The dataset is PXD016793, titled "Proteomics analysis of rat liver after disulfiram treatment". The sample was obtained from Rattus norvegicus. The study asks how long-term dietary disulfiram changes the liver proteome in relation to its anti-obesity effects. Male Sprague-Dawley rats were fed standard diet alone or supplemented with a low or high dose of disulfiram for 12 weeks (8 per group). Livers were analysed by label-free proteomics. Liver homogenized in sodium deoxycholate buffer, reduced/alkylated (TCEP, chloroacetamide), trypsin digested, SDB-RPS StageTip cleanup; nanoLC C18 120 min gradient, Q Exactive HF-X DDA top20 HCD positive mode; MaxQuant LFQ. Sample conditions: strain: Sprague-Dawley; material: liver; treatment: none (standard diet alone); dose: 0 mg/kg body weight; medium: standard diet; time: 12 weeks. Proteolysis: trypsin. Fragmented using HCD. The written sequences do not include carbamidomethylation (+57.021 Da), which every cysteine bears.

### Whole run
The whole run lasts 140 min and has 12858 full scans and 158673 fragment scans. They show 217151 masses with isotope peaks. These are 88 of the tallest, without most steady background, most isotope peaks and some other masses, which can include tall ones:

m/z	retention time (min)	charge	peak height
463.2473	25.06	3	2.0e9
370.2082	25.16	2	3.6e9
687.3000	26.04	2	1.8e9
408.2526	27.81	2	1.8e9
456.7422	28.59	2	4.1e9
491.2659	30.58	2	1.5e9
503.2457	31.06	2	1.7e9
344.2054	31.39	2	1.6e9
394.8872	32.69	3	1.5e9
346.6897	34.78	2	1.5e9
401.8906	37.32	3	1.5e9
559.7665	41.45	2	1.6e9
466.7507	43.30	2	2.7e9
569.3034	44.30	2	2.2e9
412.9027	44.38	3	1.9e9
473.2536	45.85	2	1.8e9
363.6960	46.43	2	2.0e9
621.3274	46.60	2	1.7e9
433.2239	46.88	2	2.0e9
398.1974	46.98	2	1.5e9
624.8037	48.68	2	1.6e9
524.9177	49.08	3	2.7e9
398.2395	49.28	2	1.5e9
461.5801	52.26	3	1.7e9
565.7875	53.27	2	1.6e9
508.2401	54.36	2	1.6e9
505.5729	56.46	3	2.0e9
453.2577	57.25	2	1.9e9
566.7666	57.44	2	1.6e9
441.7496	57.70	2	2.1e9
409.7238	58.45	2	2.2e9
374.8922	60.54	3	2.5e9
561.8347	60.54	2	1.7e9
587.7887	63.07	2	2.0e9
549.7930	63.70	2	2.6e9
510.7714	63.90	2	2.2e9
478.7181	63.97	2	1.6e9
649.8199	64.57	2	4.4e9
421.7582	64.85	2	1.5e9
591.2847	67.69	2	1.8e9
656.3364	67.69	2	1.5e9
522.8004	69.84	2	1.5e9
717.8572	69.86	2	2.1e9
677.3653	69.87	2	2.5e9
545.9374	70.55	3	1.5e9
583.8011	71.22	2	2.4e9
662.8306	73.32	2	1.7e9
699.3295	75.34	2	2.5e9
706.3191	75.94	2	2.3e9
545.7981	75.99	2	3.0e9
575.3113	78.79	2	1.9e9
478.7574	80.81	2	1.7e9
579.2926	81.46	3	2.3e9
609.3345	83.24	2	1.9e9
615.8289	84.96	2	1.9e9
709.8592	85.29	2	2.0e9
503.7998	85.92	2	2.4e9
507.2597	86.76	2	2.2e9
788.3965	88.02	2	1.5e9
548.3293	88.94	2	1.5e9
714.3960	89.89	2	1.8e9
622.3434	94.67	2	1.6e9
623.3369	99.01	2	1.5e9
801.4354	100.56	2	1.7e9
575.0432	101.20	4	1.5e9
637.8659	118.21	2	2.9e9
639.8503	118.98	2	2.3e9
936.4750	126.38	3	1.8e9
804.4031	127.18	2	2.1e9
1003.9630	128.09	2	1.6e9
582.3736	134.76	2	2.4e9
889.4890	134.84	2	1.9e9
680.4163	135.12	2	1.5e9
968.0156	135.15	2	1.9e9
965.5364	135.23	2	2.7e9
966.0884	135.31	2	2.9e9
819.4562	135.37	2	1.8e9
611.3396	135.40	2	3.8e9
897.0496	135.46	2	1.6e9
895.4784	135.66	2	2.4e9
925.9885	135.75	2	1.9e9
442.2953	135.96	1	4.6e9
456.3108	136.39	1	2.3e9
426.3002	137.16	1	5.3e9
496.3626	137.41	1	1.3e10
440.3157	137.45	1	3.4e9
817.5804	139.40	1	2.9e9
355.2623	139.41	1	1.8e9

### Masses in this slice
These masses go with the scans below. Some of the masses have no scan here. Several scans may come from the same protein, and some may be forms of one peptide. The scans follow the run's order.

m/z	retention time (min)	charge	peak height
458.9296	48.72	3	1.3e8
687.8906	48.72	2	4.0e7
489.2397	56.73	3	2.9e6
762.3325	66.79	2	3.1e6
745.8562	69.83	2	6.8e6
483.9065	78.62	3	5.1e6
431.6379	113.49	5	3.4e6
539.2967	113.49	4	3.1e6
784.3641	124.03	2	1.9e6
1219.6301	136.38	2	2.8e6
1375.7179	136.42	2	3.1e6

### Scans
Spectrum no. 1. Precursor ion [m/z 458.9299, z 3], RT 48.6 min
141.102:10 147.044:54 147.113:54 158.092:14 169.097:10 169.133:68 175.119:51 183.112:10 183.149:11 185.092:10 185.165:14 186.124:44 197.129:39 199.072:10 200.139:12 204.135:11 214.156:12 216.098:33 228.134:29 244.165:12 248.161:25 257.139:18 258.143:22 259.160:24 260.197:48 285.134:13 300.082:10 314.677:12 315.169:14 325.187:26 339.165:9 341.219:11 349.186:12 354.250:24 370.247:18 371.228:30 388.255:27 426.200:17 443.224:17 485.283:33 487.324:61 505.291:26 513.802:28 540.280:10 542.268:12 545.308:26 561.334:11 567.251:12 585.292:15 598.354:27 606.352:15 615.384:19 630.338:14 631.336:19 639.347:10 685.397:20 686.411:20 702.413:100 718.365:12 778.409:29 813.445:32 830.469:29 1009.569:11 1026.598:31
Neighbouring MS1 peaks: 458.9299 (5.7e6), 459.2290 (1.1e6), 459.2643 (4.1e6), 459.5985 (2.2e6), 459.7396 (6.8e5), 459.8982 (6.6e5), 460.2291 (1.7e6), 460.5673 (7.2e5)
Candidates, best first:
- YGKPVQSQVQLK: 0.99
From: Ornithine transcarbamylase, mitochondrial (Otc, P00481)
Annotated peaks:
141.102 10 unassigned
147.044 54 unassigned
147.113 54 y(1)
158.092 14 unassigned
169.097 10 unassigned
169.133 68 PV-CO internal
175.119 51 unassigned
183.112 10 unassigned
183.149 11 unassigned
185.092 10 unassigned
185.165 14 unassigned
186.124 44 GK internal
197.129 39 PV internal
199.072 10 unassigned
200.139 12 VQ-CO internal
204.135 11 unassigned
214.156 12 unassigned
216.098 33 QS internal
228.134 29 VQ internal
244.165 12 y(4)++
248.161 25 unassigned
257.139 18 unassigned
258.143 22 unassigned
259.160 24 unassigned
260.197 48 y(2)
285.134 13 unassigned
300.082 10 unassigned
314.677 12 unassigned
315.169 14 unassigned
325.187 26 PVQ internal
339.165 9 unassigned
341.219 11 VQL internal
349.186 12 b(3)
354.250 24 unassigned
370.247 18 y(3)-H2O
371.228 30 y(3)-NH3
388.255 27 y(3)
426.200 17 unassigned
443.224 17 VQSQ internal
485.283 33 unassigned
487.324 61 y(4)
505.291 26 y(9)-NH3++
513.802 28 y(9)++
540.280 10 PVQSQ internal
542.268 12 unassigned
545.308 26 b(5)
561.334 11 unassigned
567.251 12 unassigned
585.292 15 unassigned
598.354 27 y(5)-NH3
606.352 15 y(11)++
615.384 19 y(5)
630.338 14 unassigned
631.336 19 unassigned
639.347 10 PVQSQV internal
685.397 20 unassigned
686.411 20 unassigned
702.413 100 y(6)
718.365 12 unassigned
778.409 29 unassigned
813.445 32 y(7)-NH3
830.469 29 y(7)
1009.569 11 y(9)-NH3
1026.598 31 y(9)

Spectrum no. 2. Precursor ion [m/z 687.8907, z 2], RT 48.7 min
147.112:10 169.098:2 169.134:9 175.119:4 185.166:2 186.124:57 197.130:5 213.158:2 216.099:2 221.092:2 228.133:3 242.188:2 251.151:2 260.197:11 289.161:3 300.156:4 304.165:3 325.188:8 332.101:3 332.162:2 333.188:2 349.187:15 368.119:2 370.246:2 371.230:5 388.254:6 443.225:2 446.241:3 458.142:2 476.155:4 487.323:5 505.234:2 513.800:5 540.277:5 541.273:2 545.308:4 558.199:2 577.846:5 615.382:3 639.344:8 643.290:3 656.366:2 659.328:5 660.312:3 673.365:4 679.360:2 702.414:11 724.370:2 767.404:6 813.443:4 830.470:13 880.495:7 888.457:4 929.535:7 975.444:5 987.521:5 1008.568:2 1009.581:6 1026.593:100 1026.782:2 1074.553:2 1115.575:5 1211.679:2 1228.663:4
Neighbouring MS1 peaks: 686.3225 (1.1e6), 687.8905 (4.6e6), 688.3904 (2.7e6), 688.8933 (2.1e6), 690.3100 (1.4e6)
Same neutral mass as scan 1, at another charge and at about the same time. Shared peaks include that scan's y(2), y(3), y(4), y(5), y(6), y(7), y(9) and y(9)++.
Candidates, best first:
- YGKPVQSQVQLK: 0.99
From: Ornithine transcarbamylase, mitochondrial (Otc, P00481)
Annotated peaks:
147.112 10 y(1)
169.098 2 unassigned
169.134 9 PV-CO internal
175.119 4 unassigned
185.166 2 unassigned
186.124 57 GK internal
197.130 5 PV internal
213.158 2 unassigned
216.099 2 QS internal
221.092 2 b(2)
228.133 3 VQ internal
242.188 2 y(2)-H2O
251.151 2 unassigned
260.197 11 y(2)
289.161 3 unassigned
300.156 4 unassigned
304.165 3 unassigned
325.188 8 PVQ internal
332.101 3 unassigned
332.162 2 b(3)-NH3
333.188 2 unassigned
349.187 15 b(3)
368.119 2 unassigned
370.246 2 y(3)-H2O
371.230 5 y(3)-NH3
388.254 6 y(3)
443.225 2 VQSQ internal
446.241 3 b(4)
458.142 2 unassigned
476.155 4 unassigned
487.323 5 y(4)
505.234 2 unassigned
513.800 5 y(9)++
540.277 5 PVQSQ internal
541.273 2 unassigned
545.308 4 b(5)
558.199 2 unassigned
577.846 5 y(10)++
615.382 3 y(5)
639.344 8 PVQSQV internal
643.290 3 unassigned
656.366 2 unassigned
659.328 5 unassigned
660.312 3 unassigned
673.365 4 b(6)
679.360 2 unassigned
702.414 11 y(6)
724.370 2 unassigned
767.404 6 unassigned
813.443 4 y(7)-NH3
830.470 13 y(7)
880.495 7 unassigned
888.457 4 b(8)
929.535 7 y(8)
975.444 5 unassigned
987.521 5 b(9)
1008.568 2 unassigned
1009.581 6 unassigned
1026.593 100 y(9)
1026.782 2 unassigned
1074.553 2 unassigned
1115.575 5 b(10)
1211.679 2 unassigned
1228.663 4 b(11)

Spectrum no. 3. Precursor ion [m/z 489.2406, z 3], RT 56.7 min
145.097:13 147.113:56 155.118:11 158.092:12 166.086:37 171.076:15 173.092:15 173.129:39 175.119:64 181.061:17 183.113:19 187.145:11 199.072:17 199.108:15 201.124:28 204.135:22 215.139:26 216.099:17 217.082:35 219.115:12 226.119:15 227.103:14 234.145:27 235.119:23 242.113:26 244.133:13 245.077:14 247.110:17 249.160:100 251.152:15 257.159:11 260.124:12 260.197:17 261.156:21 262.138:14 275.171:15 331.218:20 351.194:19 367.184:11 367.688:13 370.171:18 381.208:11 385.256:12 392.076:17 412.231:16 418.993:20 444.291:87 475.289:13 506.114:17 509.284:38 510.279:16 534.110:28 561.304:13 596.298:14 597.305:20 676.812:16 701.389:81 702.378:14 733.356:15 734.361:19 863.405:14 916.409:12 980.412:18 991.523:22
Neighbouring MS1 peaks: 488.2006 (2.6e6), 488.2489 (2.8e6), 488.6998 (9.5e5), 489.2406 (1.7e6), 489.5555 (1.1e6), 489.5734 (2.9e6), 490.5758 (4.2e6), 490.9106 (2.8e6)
Candidates, best first:
- ISTAIHDM(ox)EAFSK: 0.90
From: Deoxynucleoside triphosphate triphosphohydrolase SAMHD1 (Samhd1, D3Z898)
Annotated peaks:
145.097 13 unassigned
147.113 56 y(1)
155.118 11 unassigned
158.092 12 unassigned
166.086 37 unassigned
171.076 15 unassigned
173.092 15 unassigned
173.129 39 a(2)
175.119 64 unassigned
181.061 17 unassigned
183.113 19 b(2)-H2O
187.145 11 unassigned
199.072 17 unassigned
199.108 15 unassigned
201.124 28 b(2)
204.135 22 unassigned
215.139 26 unassigned
216.099 17 unassigned
217.082 35 unassigned
219.115 12 unassigned
226.119 15 unassigned
227.103 14 unassigned
234.145 27 y(2)
235.119 23 unassigned
242.113 26 unassigned
244.133 13 unassigned
245.077 14 unassigned
247.110 17 unassigned
249.160 100 unassigned
251.152 15 unassigned
257.159 11 unassigned
260.124 12 unassigned
260.197 17 unassigned
261.156 21 unassigned
262.138 14 unassigned
275.171 15 unassigned
331.218 20 unassigned
351.194 19 unassigned
367.184 11 unassigned
367.688 13 unassigned
370.171 18 unassigned
381.208 11 y(3)
385.256 12 unassigned
392.076 17 unassigned
412.231 16 unassigned
418.993 20 unassigned
444.291 87 unassigned
475.289 13 unassigned
506.114 17 unassigned
509.284 38 unassigned
510.279 16 unassigned
534.110 28 unassigned
561.304 13 unassigned
596.298 14 unassigned
597.305 20 unassigned
676.812 16 y(12)++
701.389 81 unassigned
702.378 14 unassigned
733.356 15 parent++
734.361 19 unassigned
863.405 14 unassigned
916.409 12 y(8)-CH4SO
980.412 18 y(8)
991.523 22 unassigned

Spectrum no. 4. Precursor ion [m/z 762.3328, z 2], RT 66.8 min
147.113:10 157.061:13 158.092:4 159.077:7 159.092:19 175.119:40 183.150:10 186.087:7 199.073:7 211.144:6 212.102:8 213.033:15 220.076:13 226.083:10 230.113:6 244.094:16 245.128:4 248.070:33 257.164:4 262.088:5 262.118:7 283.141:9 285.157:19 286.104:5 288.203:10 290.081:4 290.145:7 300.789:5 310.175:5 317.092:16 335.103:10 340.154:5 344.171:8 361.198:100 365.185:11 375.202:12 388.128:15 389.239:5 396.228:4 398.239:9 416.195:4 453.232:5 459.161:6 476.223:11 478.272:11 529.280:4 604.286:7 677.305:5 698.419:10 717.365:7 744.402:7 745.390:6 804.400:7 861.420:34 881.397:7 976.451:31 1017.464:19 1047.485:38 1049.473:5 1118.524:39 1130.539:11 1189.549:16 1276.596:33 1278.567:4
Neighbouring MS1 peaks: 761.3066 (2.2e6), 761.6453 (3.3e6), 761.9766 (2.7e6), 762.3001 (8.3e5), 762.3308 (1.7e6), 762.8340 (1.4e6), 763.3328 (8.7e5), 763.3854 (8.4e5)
Candidates, best first:
- SCSAAADGSLQWDR: 0.99
From: RUS family member 1 (Rusf1, Q499P8)
Annotated peaks:
147.113 10 unassigned
157.061 13 unassigned
158.092 4 y(1)-NH3
159.077 7 SA internal
159.092 19 imm W
175.119 40 y(1)
183.150 10 unassigned
186.087 7 unassigned
199.073 7 unassigned
211.144 6 unassigned
212.102 8 SAA-H2O internal
213.033 15 unassigned
220.076 13 a(2)
226.083 10 unassigned
230.113 6 SAA internal
244.094 16 ADG internal
245.128 4 unassigned
248.070 33 b(2)
257.164 4 unassigned
262.088 5 unassigned
262.118 7 unassigned
283.141 9 unassigned
285.157 19 unassigned
286.104 5 unassigned
288.203 10 unassigned
290.081 4 unassigned
290.145 7 y(2)
300.789 5 unassigned
310.175 5 unassigned
317.092 16 b(3)-H2O
335.103 10 b(3)
340.154 5 unassigned
344.171 8 unassigned
361.198 100 unassigned
365.185 11 unassigned
375.202 12 unassigned
388.128 15 b(4)-H2O
389.239 5 unassigned
396.228 4 unassigned
398.239 9 unassigned
416.195 4 unassigned
453.232 5 unassigned
459.161 6 b(5)-H2O
476.223 11 y(3)
478.272 11 unassigned
529.280 4 unassigned
604.286 7 y(4)
677.305 5 unassigned
698.419 10 unassigned
717.365 7 y(5)
744.402 7 unassigned
745.390 6 unassigned
804.400 7 y(6)
861.420 34 y(7)
881.397 7 unassigned
976.451 31 y(8)
1017.464 19 unassigned
1047.485 38 y(9)
1049.473 5 unassigned
1118.524 39 y(10)
1130.539 11 unassigned
1189.549 16 y(11)
1276.596 33 y(12)
1278.567 4 unassigned

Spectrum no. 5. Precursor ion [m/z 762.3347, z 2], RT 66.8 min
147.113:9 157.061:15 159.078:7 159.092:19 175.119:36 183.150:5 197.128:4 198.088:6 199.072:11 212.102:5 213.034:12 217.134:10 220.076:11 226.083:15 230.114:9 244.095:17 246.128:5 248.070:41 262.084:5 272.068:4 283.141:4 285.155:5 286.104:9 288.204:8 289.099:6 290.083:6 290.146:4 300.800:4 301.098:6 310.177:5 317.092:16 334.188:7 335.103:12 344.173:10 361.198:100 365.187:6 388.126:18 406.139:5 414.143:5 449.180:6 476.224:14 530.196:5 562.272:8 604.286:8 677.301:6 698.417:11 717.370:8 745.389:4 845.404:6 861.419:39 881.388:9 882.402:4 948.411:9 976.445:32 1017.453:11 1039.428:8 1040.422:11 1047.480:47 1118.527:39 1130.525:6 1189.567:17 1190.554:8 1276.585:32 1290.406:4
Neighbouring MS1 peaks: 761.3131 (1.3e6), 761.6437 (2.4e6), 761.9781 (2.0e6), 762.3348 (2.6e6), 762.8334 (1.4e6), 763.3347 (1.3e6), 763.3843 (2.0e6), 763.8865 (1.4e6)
The same precursor as scan 4 and at about the same time. Recurring here: scan 4's y(4), y(5), y(7), y(8), y(9), y(10), y(11) and y(12).
Candidates, best first:
- SCSAAADGSLQWDR: 0.99
From: RUS family member 1 (Rusf1, Q499P8)
Annotated peaks:
147.113 9 unassigned
157.061 15 unassigned
159.078 7 SA internal
159.092 19 imm W
175.119 36 y(1)
183.150 5 unassigned
197.128 4 unassigned
198.088 6 unassigned
199.072 11 unassigned
212.102 5 SAA-H2O internal
213.034 12 unassigned
217.134 10 unassigned
220.076 11 a(2)
226.083 15 unassigned
230.114 9 SAA internal
244.095 17 ADG internal
246.128 5 unassigned
248.070 41 b(2)
262.084 5 unassigned
272.068 4 unassigned
283.141 4 unassigned
285.155 5 unassigned
286.104 9 unassigned
288.204 8 unassigned
289.099 6 unassigned
290.083 6 unassigned
290.146 4 y(2)
300.800 4 unassigned
301.098 6 unassigned
310.177 5 unassigned
317.092 16 b(3)-H2O
334.188 7 unassigned
335.103 12 b(3)
344.173 10 unassigned
361.198 100 unassigned
365.187 6 unassigned
388.126 18 b(4)-H2O
406.139 5 b(4)
414.143 5 unassigned
449.180 6 unassigned
476.224 14 y(3)
530.196 5 b(6)-H2O
562.272 8 unassigned
604.286 8 y(4)
677.301 6 unassigned
698.417 11 unassigned
717.370 8 y(5)
745.389 4 unassigned
845.404 6 unassigned
861.419 39 y(7)
881.388 9 unassigned
882.402 4 unassigned
948.411 9 unassigned
976.445 32 y(8)
1017.453 11 unassigned
1039.428 8 unassigned
1040.422 11 unassigned
1047.480 47 y(9)
1118.527 39 y(10)
1130.525 6 unassigned
1189.567 17 y(11)
1190.554 8 unassigned
1276.585 32 y(12)
1290.406 4 unassigned

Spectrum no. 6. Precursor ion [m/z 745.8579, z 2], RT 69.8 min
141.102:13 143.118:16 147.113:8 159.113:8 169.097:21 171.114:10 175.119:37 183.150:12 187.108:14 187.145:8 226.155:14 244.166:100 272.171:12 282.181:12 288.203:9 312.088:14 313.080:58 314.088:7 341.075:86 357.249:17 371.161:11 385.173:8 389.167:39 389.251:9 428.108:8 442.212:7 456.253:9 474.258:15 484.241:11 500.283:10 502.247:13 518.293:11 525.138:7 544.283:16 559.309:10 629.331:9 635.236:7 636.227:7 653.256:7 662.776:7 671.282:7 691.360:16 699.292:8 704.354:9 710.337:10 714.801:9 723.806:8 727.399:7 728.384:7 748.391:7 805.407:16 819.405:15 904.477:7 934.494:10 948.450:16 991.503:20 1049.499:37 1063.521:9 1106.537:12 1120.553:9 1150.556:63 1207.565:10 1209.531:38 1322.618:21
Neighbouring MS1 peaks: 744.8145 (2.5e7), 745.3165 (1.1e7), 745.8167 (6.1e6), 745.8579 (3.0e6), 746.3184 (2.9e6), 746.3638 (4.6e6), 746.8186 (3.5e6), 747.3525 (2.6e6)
Candidates, best first:
- APLCTEQFGSGAPR: 0.99
From: RUS family member 1 (Rusf1, Q499P8)
Annotated peaks:
141.102 13 a(2)
143.118 16 unassigned
147.113 8 unassigned
159.113 8 unassigned
169.097 21 b(2)
171.114 10 unassigned
175.119 37 y(1)
183.150 12 unassigned
187.108 14 unassigned
187.145 8 unassigned
226.155 14 unassigned
244.166 100 unassigned
272.171 12 y(2)
282.181 12 b(3)
288.203 9 unassigned
312.088 14 unassigned
313.080 58 unassigned
314.088 7 unassigned
341.075 86 unassigned
357.249 17 unassigned
371.161 11 unassigned
385.173 8 unassigned
389.167 39 unassigned
389.251 9 unassigned
428.108 8 unassigned
442.212 7 b(4)
456.253 9 unassigned
474.258 15 unassigned
484.241 11 unassigned
500.283 10 unassigned
502.247 13 unassigned
518.293 11 unassigned
525.138 7 unassigned
544.283 16 y(6)
559.309 10 unassigned
629.331 9 unassigned
635.236 7 unassigned
636.227 7 unassigned
653.256 7 unassigned
662.776 7 unassigned
671.282 7 unassigned
691.360 16 unassigned
699.292 8 unassigned
704.354 9 unassigned
710.337 10 y(13)++
714.801 9 unassigned
723.806 8 unassigned
727.399 7 unassigned
728.384 7 unassigned
748.391 7 unassigned
805.407 16 unassigned
819.405 15 y(8)
904.477 7 unassigned
934.494 10 unassigned
948.450 16 y(9)
991.503 20 unassigned
1049.499 37 y(10)
1063.521 9 unassigned
1106.537 12 unassigned
1120.553 9 unassigned
1150.556 63 unassigned
1207.565 10 unassigned
1209.531 38 y(11)
1322.618 21 y(12)

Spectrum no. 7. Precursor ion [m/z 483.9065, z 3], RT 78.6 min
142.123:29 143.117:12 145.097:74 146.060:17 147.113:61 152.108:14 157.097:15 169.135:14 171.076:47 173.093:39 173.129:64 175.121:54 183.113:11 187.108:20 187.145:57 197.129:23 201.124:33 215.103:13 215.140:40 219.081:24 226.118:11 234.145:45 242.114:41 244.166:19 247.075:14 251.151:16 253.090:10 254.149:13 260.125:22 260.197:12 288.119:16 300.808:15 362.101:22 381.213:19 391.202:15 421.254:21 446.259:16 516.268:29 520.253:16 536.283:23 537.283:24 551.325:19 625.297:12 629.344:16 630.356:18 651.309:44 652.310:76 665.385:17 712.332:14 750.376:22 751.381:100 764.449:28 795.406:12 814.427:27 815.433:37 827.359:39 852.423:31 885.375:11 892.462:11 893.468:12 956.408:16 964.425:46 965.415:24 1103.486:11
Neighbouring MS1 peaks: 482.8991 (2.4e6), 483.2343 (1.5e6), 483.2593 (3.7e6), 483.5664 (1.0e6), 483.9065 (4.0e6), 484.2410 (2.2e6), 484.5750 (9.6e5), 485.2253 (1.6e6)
Against scan 3, the neutral mass is about 16.00 Da lighter. The peaks in common include scan 3's b(2), y(1), y(2) and y(3). Moved by the same mass: scan 3's y(8) to 964.43.
Candidates, best first:
- ISTAIHDMEAFSK: 0.99
From: Deoxynucleoside triphosphate triphosphohydrolase SAMHD1 (Samhd1, D3Z898)
Annotated peaks:
142.123 29 unassigned
143.117 12 unassigned
145.097 74 unassigned
146.060 17 unassigned
147.113 61 y(1)
152.108 14 unassigned
157.097 15 unassigned
169.135 14 unassigned
171.076 47 unassigned
173.093 39 unassigned
173.129 64 a(2)
175.121 54 unassigned
183.113 11 b(2)-H2O
187.108 20 unassigned
187.145 57 unassigned
197.129 23 unassigned
201.124 33 b(2)
215.103 13 unassigned
215.140 40 unassigned
219.081 24 unassigned
226.118 11 unassigned
234.145 45 y(2)
242.114 41 STA-H2O internal
244.166 19 unassigned
247.075 14 unassigned
251.151 16 unassigned
253.090 10 unassigned
254.149 13 unassigned
260.125 22 STA internal
260.197 12 unassigned
288.119 16 unassigned
300.808 15 unassigned
362.101 22 unassigned
381.213 19 y(3)
391.202 15 unassigned
421.254 21 unassigned
446.259 16 unassigned
516.268 29 unassigned
520.253 16 unassigned
536.283 23 unassigned
537.283 24 unassigned
551.325 19 unassigned
625.297 12 y(11)++
629.344 16 unassigned
630.356 18 unassigned
651.309 44 unassigned
652.310 76 b(12)++
665.385 17 unassigned
712.332 14 y(6)
750.376 22 unassigned
751.381 100 unassigned
764.449 28 unassigned
795.406 12 unassigned
814.427 27 unassigned
815.433 37 unassigned
827.359 39 y(7)
852.423 31 unassigned
885.375 11 unassigned
892.462 11 unassigned
893.468 12 unassigned
956.408 16 unassigned
964.425 46 y(8)
965.415 24 unassigned
1103.486 11 unassigned

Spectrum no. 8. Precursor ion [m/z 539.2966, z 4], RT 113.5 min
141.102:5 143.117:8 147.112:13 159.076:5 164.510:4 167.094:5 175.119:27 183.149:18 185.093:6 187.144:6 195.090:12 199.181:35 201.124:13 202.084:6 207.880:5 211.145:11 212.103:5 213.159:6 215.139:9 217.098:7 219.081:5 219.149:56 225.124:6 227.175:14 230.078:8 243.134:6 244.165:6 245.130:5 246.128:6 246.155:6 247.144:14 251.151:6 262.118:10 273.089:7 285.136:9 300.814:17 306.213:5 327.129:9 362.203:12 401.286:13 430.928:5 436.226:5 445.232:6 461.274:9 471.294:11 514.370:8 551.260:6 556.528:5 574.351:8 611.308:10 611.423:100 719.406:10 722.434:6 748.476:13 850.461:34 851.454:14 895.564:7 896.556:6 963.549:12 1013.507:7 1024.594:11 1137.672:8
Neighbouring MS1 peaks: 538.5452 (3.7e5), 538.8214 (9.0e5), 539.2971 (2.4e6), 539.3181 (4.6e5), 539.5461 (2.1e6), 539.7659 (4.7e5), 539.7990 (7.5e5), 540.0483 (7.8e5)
Candidates, best first:
- VFNDPIHGHIEFHPLLIR: 0.99
From: Deoxynucleoside triphosphate triphosphohydrolase SAMHD1 (Samhd1, D3Z898)
Annotated peaks:
141.102 5 unassigned
143.117 8 unassigned
147.112 13 unassigned
159.076 5 unassigned
164.510 4 unassigned
167.094 5 unassigned
175.119 27 y(1)
183.149 18 unassigned
185.093 6 unassigned
187.144 6 unassigned
195.090 12 unassigned
199.181 35 unassigned
201.124 13 unassigned
202.084 6 unassigned
207.880 5 unassigned
211.145 11 unassigned
212.103 5 unassigned
213.159 6 unassigned
215.139 9 unassigned
217.098 7 unassigned
219.081 5 unassigned
219.149 56 a(2)
225.124 6 unassigned
227.175 14 unassigned
230.078 8 unassigned
243.134 6 unassigned
244.165 6 unassigned
245.130 5 unassigned
246.128 6 unassigned
246.155 6 unassigned
247.144 14 b(2)
251.151 6 unassigned
262.118 10 unassigned
273.089 7 unassigned
285.136 9 unassigned
300.814 17 unassigned
306.213 5 y(5)++
327.129 9 NDP internal
362.203 12 unassigned
401.286 13 y(3)
430.928 5 unassigned
436.226 5 unassigned
445.232 6 IHGH internal
461.274 9 unassigned
471.294 11 unassigned
514.370 8 y(4)
551.260 6 unassigned
556.528 5 unassigned
574.351 8 unassigned
611.308 10 unassigned
611.423 100 y(5)
719.406 10 unassigned
722.434 6 unassigned
748.476 13 y(6)
850.461 34 unassigned
851.454 14 unassigned
895.564 7 y(7)
896.556 6 unassigned
963.549 12 unassigned
1013.507 7 unassigned
1024.594 11 y(8)
1137.672 8 y(9)

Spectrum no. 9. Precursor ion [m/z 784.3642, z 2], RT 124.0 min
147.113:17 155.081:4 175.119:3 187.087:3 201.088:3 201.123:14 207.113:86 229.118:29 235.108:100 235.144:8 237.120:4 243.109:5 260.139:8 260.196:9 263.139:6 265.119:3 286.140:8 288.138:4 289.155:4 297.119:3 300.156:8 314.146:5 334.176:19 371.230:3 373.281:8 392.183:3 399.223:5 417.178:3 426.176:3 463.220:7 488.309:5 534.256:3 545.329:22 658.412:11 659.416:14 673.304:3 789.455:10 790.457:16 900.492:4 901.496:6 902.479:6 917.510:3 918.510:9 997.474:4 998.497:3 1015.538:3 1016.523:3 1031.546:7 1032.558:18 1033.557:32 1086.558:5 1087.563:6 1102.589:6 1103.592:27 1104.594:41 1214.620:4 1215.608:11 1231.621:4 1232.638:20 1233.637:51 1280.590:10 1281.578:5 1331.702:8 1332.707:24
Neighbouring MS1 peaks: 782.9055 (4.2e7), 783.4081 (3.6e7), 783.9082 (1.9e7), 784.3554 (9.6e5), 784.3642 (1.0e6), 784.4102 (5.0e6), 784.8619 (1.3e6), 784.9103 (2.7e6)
Candidates, best first:
- TWGPEDVCSFLEK: 0.80
From: Deoxynucleoside triphosphate triphosphohydrolase SAMHD1 (Samhd1, D3Z898), if the peptide is right
Annotated peaks:
147.113 17 y(1)
155.081 4 unassigned
175.119 3 unassigned
187.087 3 unassigned
201.088 3 unassigned
201.123 14 unassigned
207.113 86 unassigned
229.118 29 unassigned
235.108 100 unassigned
235.144 8 unassigned
237.120 4 unassigned
243.109 5 unassigned
260.139 8 a(2)
260.196 9 unassigned
263.139 6 unassigned
265.119 3 unassigned
286.140 8 unassigned
288.138 4 b(2)
289.155 4 unassigned
297.119 3 unassigned
300.156 8 unassigned
314.146 5 unassigned
334.176 19 unassigned
371.230 3 y(3)-H2O
373.281 8 unassigned
392.183 3 y(6)++
399.223 5 unassigned
417.178 3 unassigned
426.176 3 unassigned
463.220 7 unassigned
488.309 5 unassigned
534.256 3 unassigned
545.329 22 unassigned
658.412 11 unassigned
659.416 14 unassigned
673.304 3 unassigned
789.455 10 unassigned
790.457 16 unassigned
900.492 4 unassigned
901.496 6 unassigned
902.479 6 unassigned
917.510 3 unassigned
918.510 9 unassigned
997.474 4 y(8)
998.497 3 unassigned
1015.538 3 unassigned
1016.523 3 unassigned
1031.546 7 unassigned
1032.558 18 unassigned
1033.557 32 unassigned
1086.558 5 unassigned
1087.563 6 unassigned
1102.589 6 unassigned
1103.592 27 unassigned
1104.594 41 unassigned
1214.620 4 unassigned
1215.608 11 unassigned
1231.621 4 unassigned
1232.638 20 unassigned
1233.637 51 unassigned
1280.590 10 y(11)
1281.578 5 unassigned
1331.702 8 unassigned
1332.707 24 unassigned

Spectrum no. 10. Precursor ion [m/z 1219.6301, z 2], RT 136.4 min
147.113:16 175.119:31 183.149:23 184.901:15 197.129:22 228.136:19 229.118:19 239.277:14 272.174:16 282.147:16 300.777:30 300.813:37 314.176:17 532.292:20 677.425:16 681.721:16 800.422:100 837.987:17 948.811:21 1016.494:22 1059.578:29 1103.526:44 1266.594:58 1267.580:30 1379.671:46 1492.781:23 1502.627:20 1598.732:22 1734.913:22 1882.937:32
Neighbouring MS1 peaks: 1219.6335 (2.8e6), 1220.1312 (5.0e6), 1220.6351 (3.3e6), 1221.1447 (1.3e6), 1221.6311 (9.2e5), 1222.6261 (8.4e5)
Candidates, best first:
- LTDNIFLEILYSTDPQLSEAR: 0.90
From: Deoxynucleoside triphosphate triphosphohydrolase SAMHD1 (Samhd1, D3Z898)
Annotated peaks:
147.113 16 unassigned
175.119 31 y(1)
183.149 23 unassigned
184.901 15 unassigned
197.129 22 b(2)-H2O
228.136 19 NI internal
229.118 19 unassigned
239.277 14 unassigned
272.174 16 unassigned
282.147 16 unassigned
300.777 30 unassigned
300.813 37 unassigned
314.176 17 unassigned
532.292 20 unassigned
677.425 16 unassigned
681.721 16 unassigned
800.422 100 y(7)
837.987 17 unassigned
948.811 21 unassigned
1016.494 22 y(9)
1059.578 29 b(9)
1103.526 44 y(10)
1266.594 58 y(11)
1267.580 30 unassigned
1379.671 46 y(12)
1492.781 23 y(13)
1502.627 20 unassigned
1598.732 22 unassigned
1734.913 22 y(15)
1882.937 32 unassigned

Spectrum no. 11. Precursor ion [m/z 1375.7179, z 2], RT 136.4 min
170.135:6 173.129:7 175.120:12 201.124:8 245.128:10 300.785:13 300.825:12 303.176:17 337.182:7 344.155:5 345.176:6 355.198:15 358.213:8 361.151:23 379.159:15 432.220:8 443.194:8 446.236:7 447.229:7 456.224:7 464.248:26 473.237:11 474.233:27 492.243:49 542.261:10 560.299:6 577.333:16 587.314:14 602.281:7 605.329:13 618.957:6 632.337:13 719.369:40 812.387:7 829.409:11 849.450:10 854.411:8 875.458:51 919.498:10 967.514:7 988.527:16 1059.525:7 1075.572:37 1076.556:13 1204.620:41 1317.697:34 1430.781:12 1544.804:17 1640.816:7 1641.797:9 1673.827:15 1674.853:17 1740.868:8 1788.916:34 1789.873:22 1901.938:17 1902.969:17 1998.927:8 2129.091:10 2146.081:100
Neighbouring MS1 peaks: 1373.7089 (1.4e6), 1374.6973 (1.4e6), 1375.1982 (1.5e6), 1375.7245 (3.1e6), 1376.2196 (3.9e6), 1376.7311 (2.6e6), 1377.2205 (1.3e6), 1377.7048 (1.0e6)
Candidates, best first:
- ISGSFLPFLDENLLESLGVSSLEQR: 0.99
From: Deoxynucleoside triphosphate triphosphohydrolase SAMHD1 (Samhd1, D3Z898)
Annotated peaks:
170.135 6 unassigned
173.129 7 a(2)
175.120 12 y(1)
201.124 8 b(2)
245.128 10 PF internal
300.785 13 unassigned
300.825 12 unassigned
303.176 17 y(2)
337.182 7 unassigned
344.155 5 unassigned
345.176 6 b(4)
355.198 15 unassigned
358.213 8 FLP internal
361.151 23 unassigned
379.159 15 SGSF internal
432.220 8 y(3)
443.194 8 unassigned
446.236 7 unassigned
447.229 7 unassigned
456.224 7 unassigned
464.248 26 a(5)
473.237 11 PFLD internal
474.233 27 b(5)-H2O
492.243 49 b(5)
542.261 10 unassigned
560.299 6 unassigned
577.333 16 a(6)
587.314 14 b(6)-H2O
602.281 7 PFLDE internal
605.329 13 b(6)
618.957 6 unassigned
632.337 13 y(5)
719.369 40 y(6)
812.387 7 unassigned
829.409 11 unassigned
849.450 10 b(8)
854.411 8 unassigned
875.458 51 y(8)
919.498 10 unassigned
967.514 7 unassigned
988.527 16 y(9)
1059.525 7 unassigned
1075.572 37 y(10)
1076.556 13 unassigned
1204.620 41 y(11)
1317.697 34 y(12)
1430.781 12 y(13)
1544.804 17 unassigned
1640.816 7 unassigned
1641.797 9 unassigned
1673.827 15 unassigned
1674.853 17 unassigned
1740.868 8 unassigned
1788.916 34 y(16)
1789.873 22 unassigned
1901.938 17 unassigned
1902.969 17 unassigned
1998.927 8 unassigned
2129.091 10 y(19)-NH3
2146.081 100 y(19)

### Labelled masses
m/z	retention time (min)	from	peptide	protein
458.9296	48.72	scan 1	YGKPVQSQVQLK	Otc
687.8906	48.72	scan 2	YGKPVQSQVQLK	Otc
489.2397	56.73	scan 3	ISTAIHDM(ox)EAFSK	Samhd1
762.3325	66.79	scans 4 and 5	SCSAAADGSLQWDR	Rusf1
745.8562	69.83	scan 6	APLCTEQFGSGAPR	Rusf1
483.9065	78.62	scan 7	ISTAIHDMEAFSK	Samhd1
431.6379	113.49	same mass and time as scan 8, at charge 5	VFNDPIHGHIEFHPLLIR	Samhd1
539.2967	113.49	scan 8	VFNDPIHGHIEFHPLLIR	Samhd1
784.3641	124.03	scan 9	TWGPEDVCSFLEK (uncertain)	Samhd1, if the peptide is right
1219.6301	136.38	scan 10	LTDNIFLEILYSTDPQLSEAR	Samhd1
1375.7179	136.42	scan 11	ISGSFLPFLDENLLESLGVSSLEQR	Samhd1

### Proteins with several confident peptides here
- Scans 3, 7, 8, 10 and 11: 4 peptides of Deoxynucleoside triphosphate triphosphohydrolase SAMHD1 (Samhd1, D3Z898). These scans cover residues 72-96, 116-133 and 414-447 of its 620 residues. Scan 9 may belong here too.
- Scans 4, 5 and 6: 2 peptides of RUS family member 1 (Rusf1, Q499P8). These scans cover residues 9-36 of its 466 residues.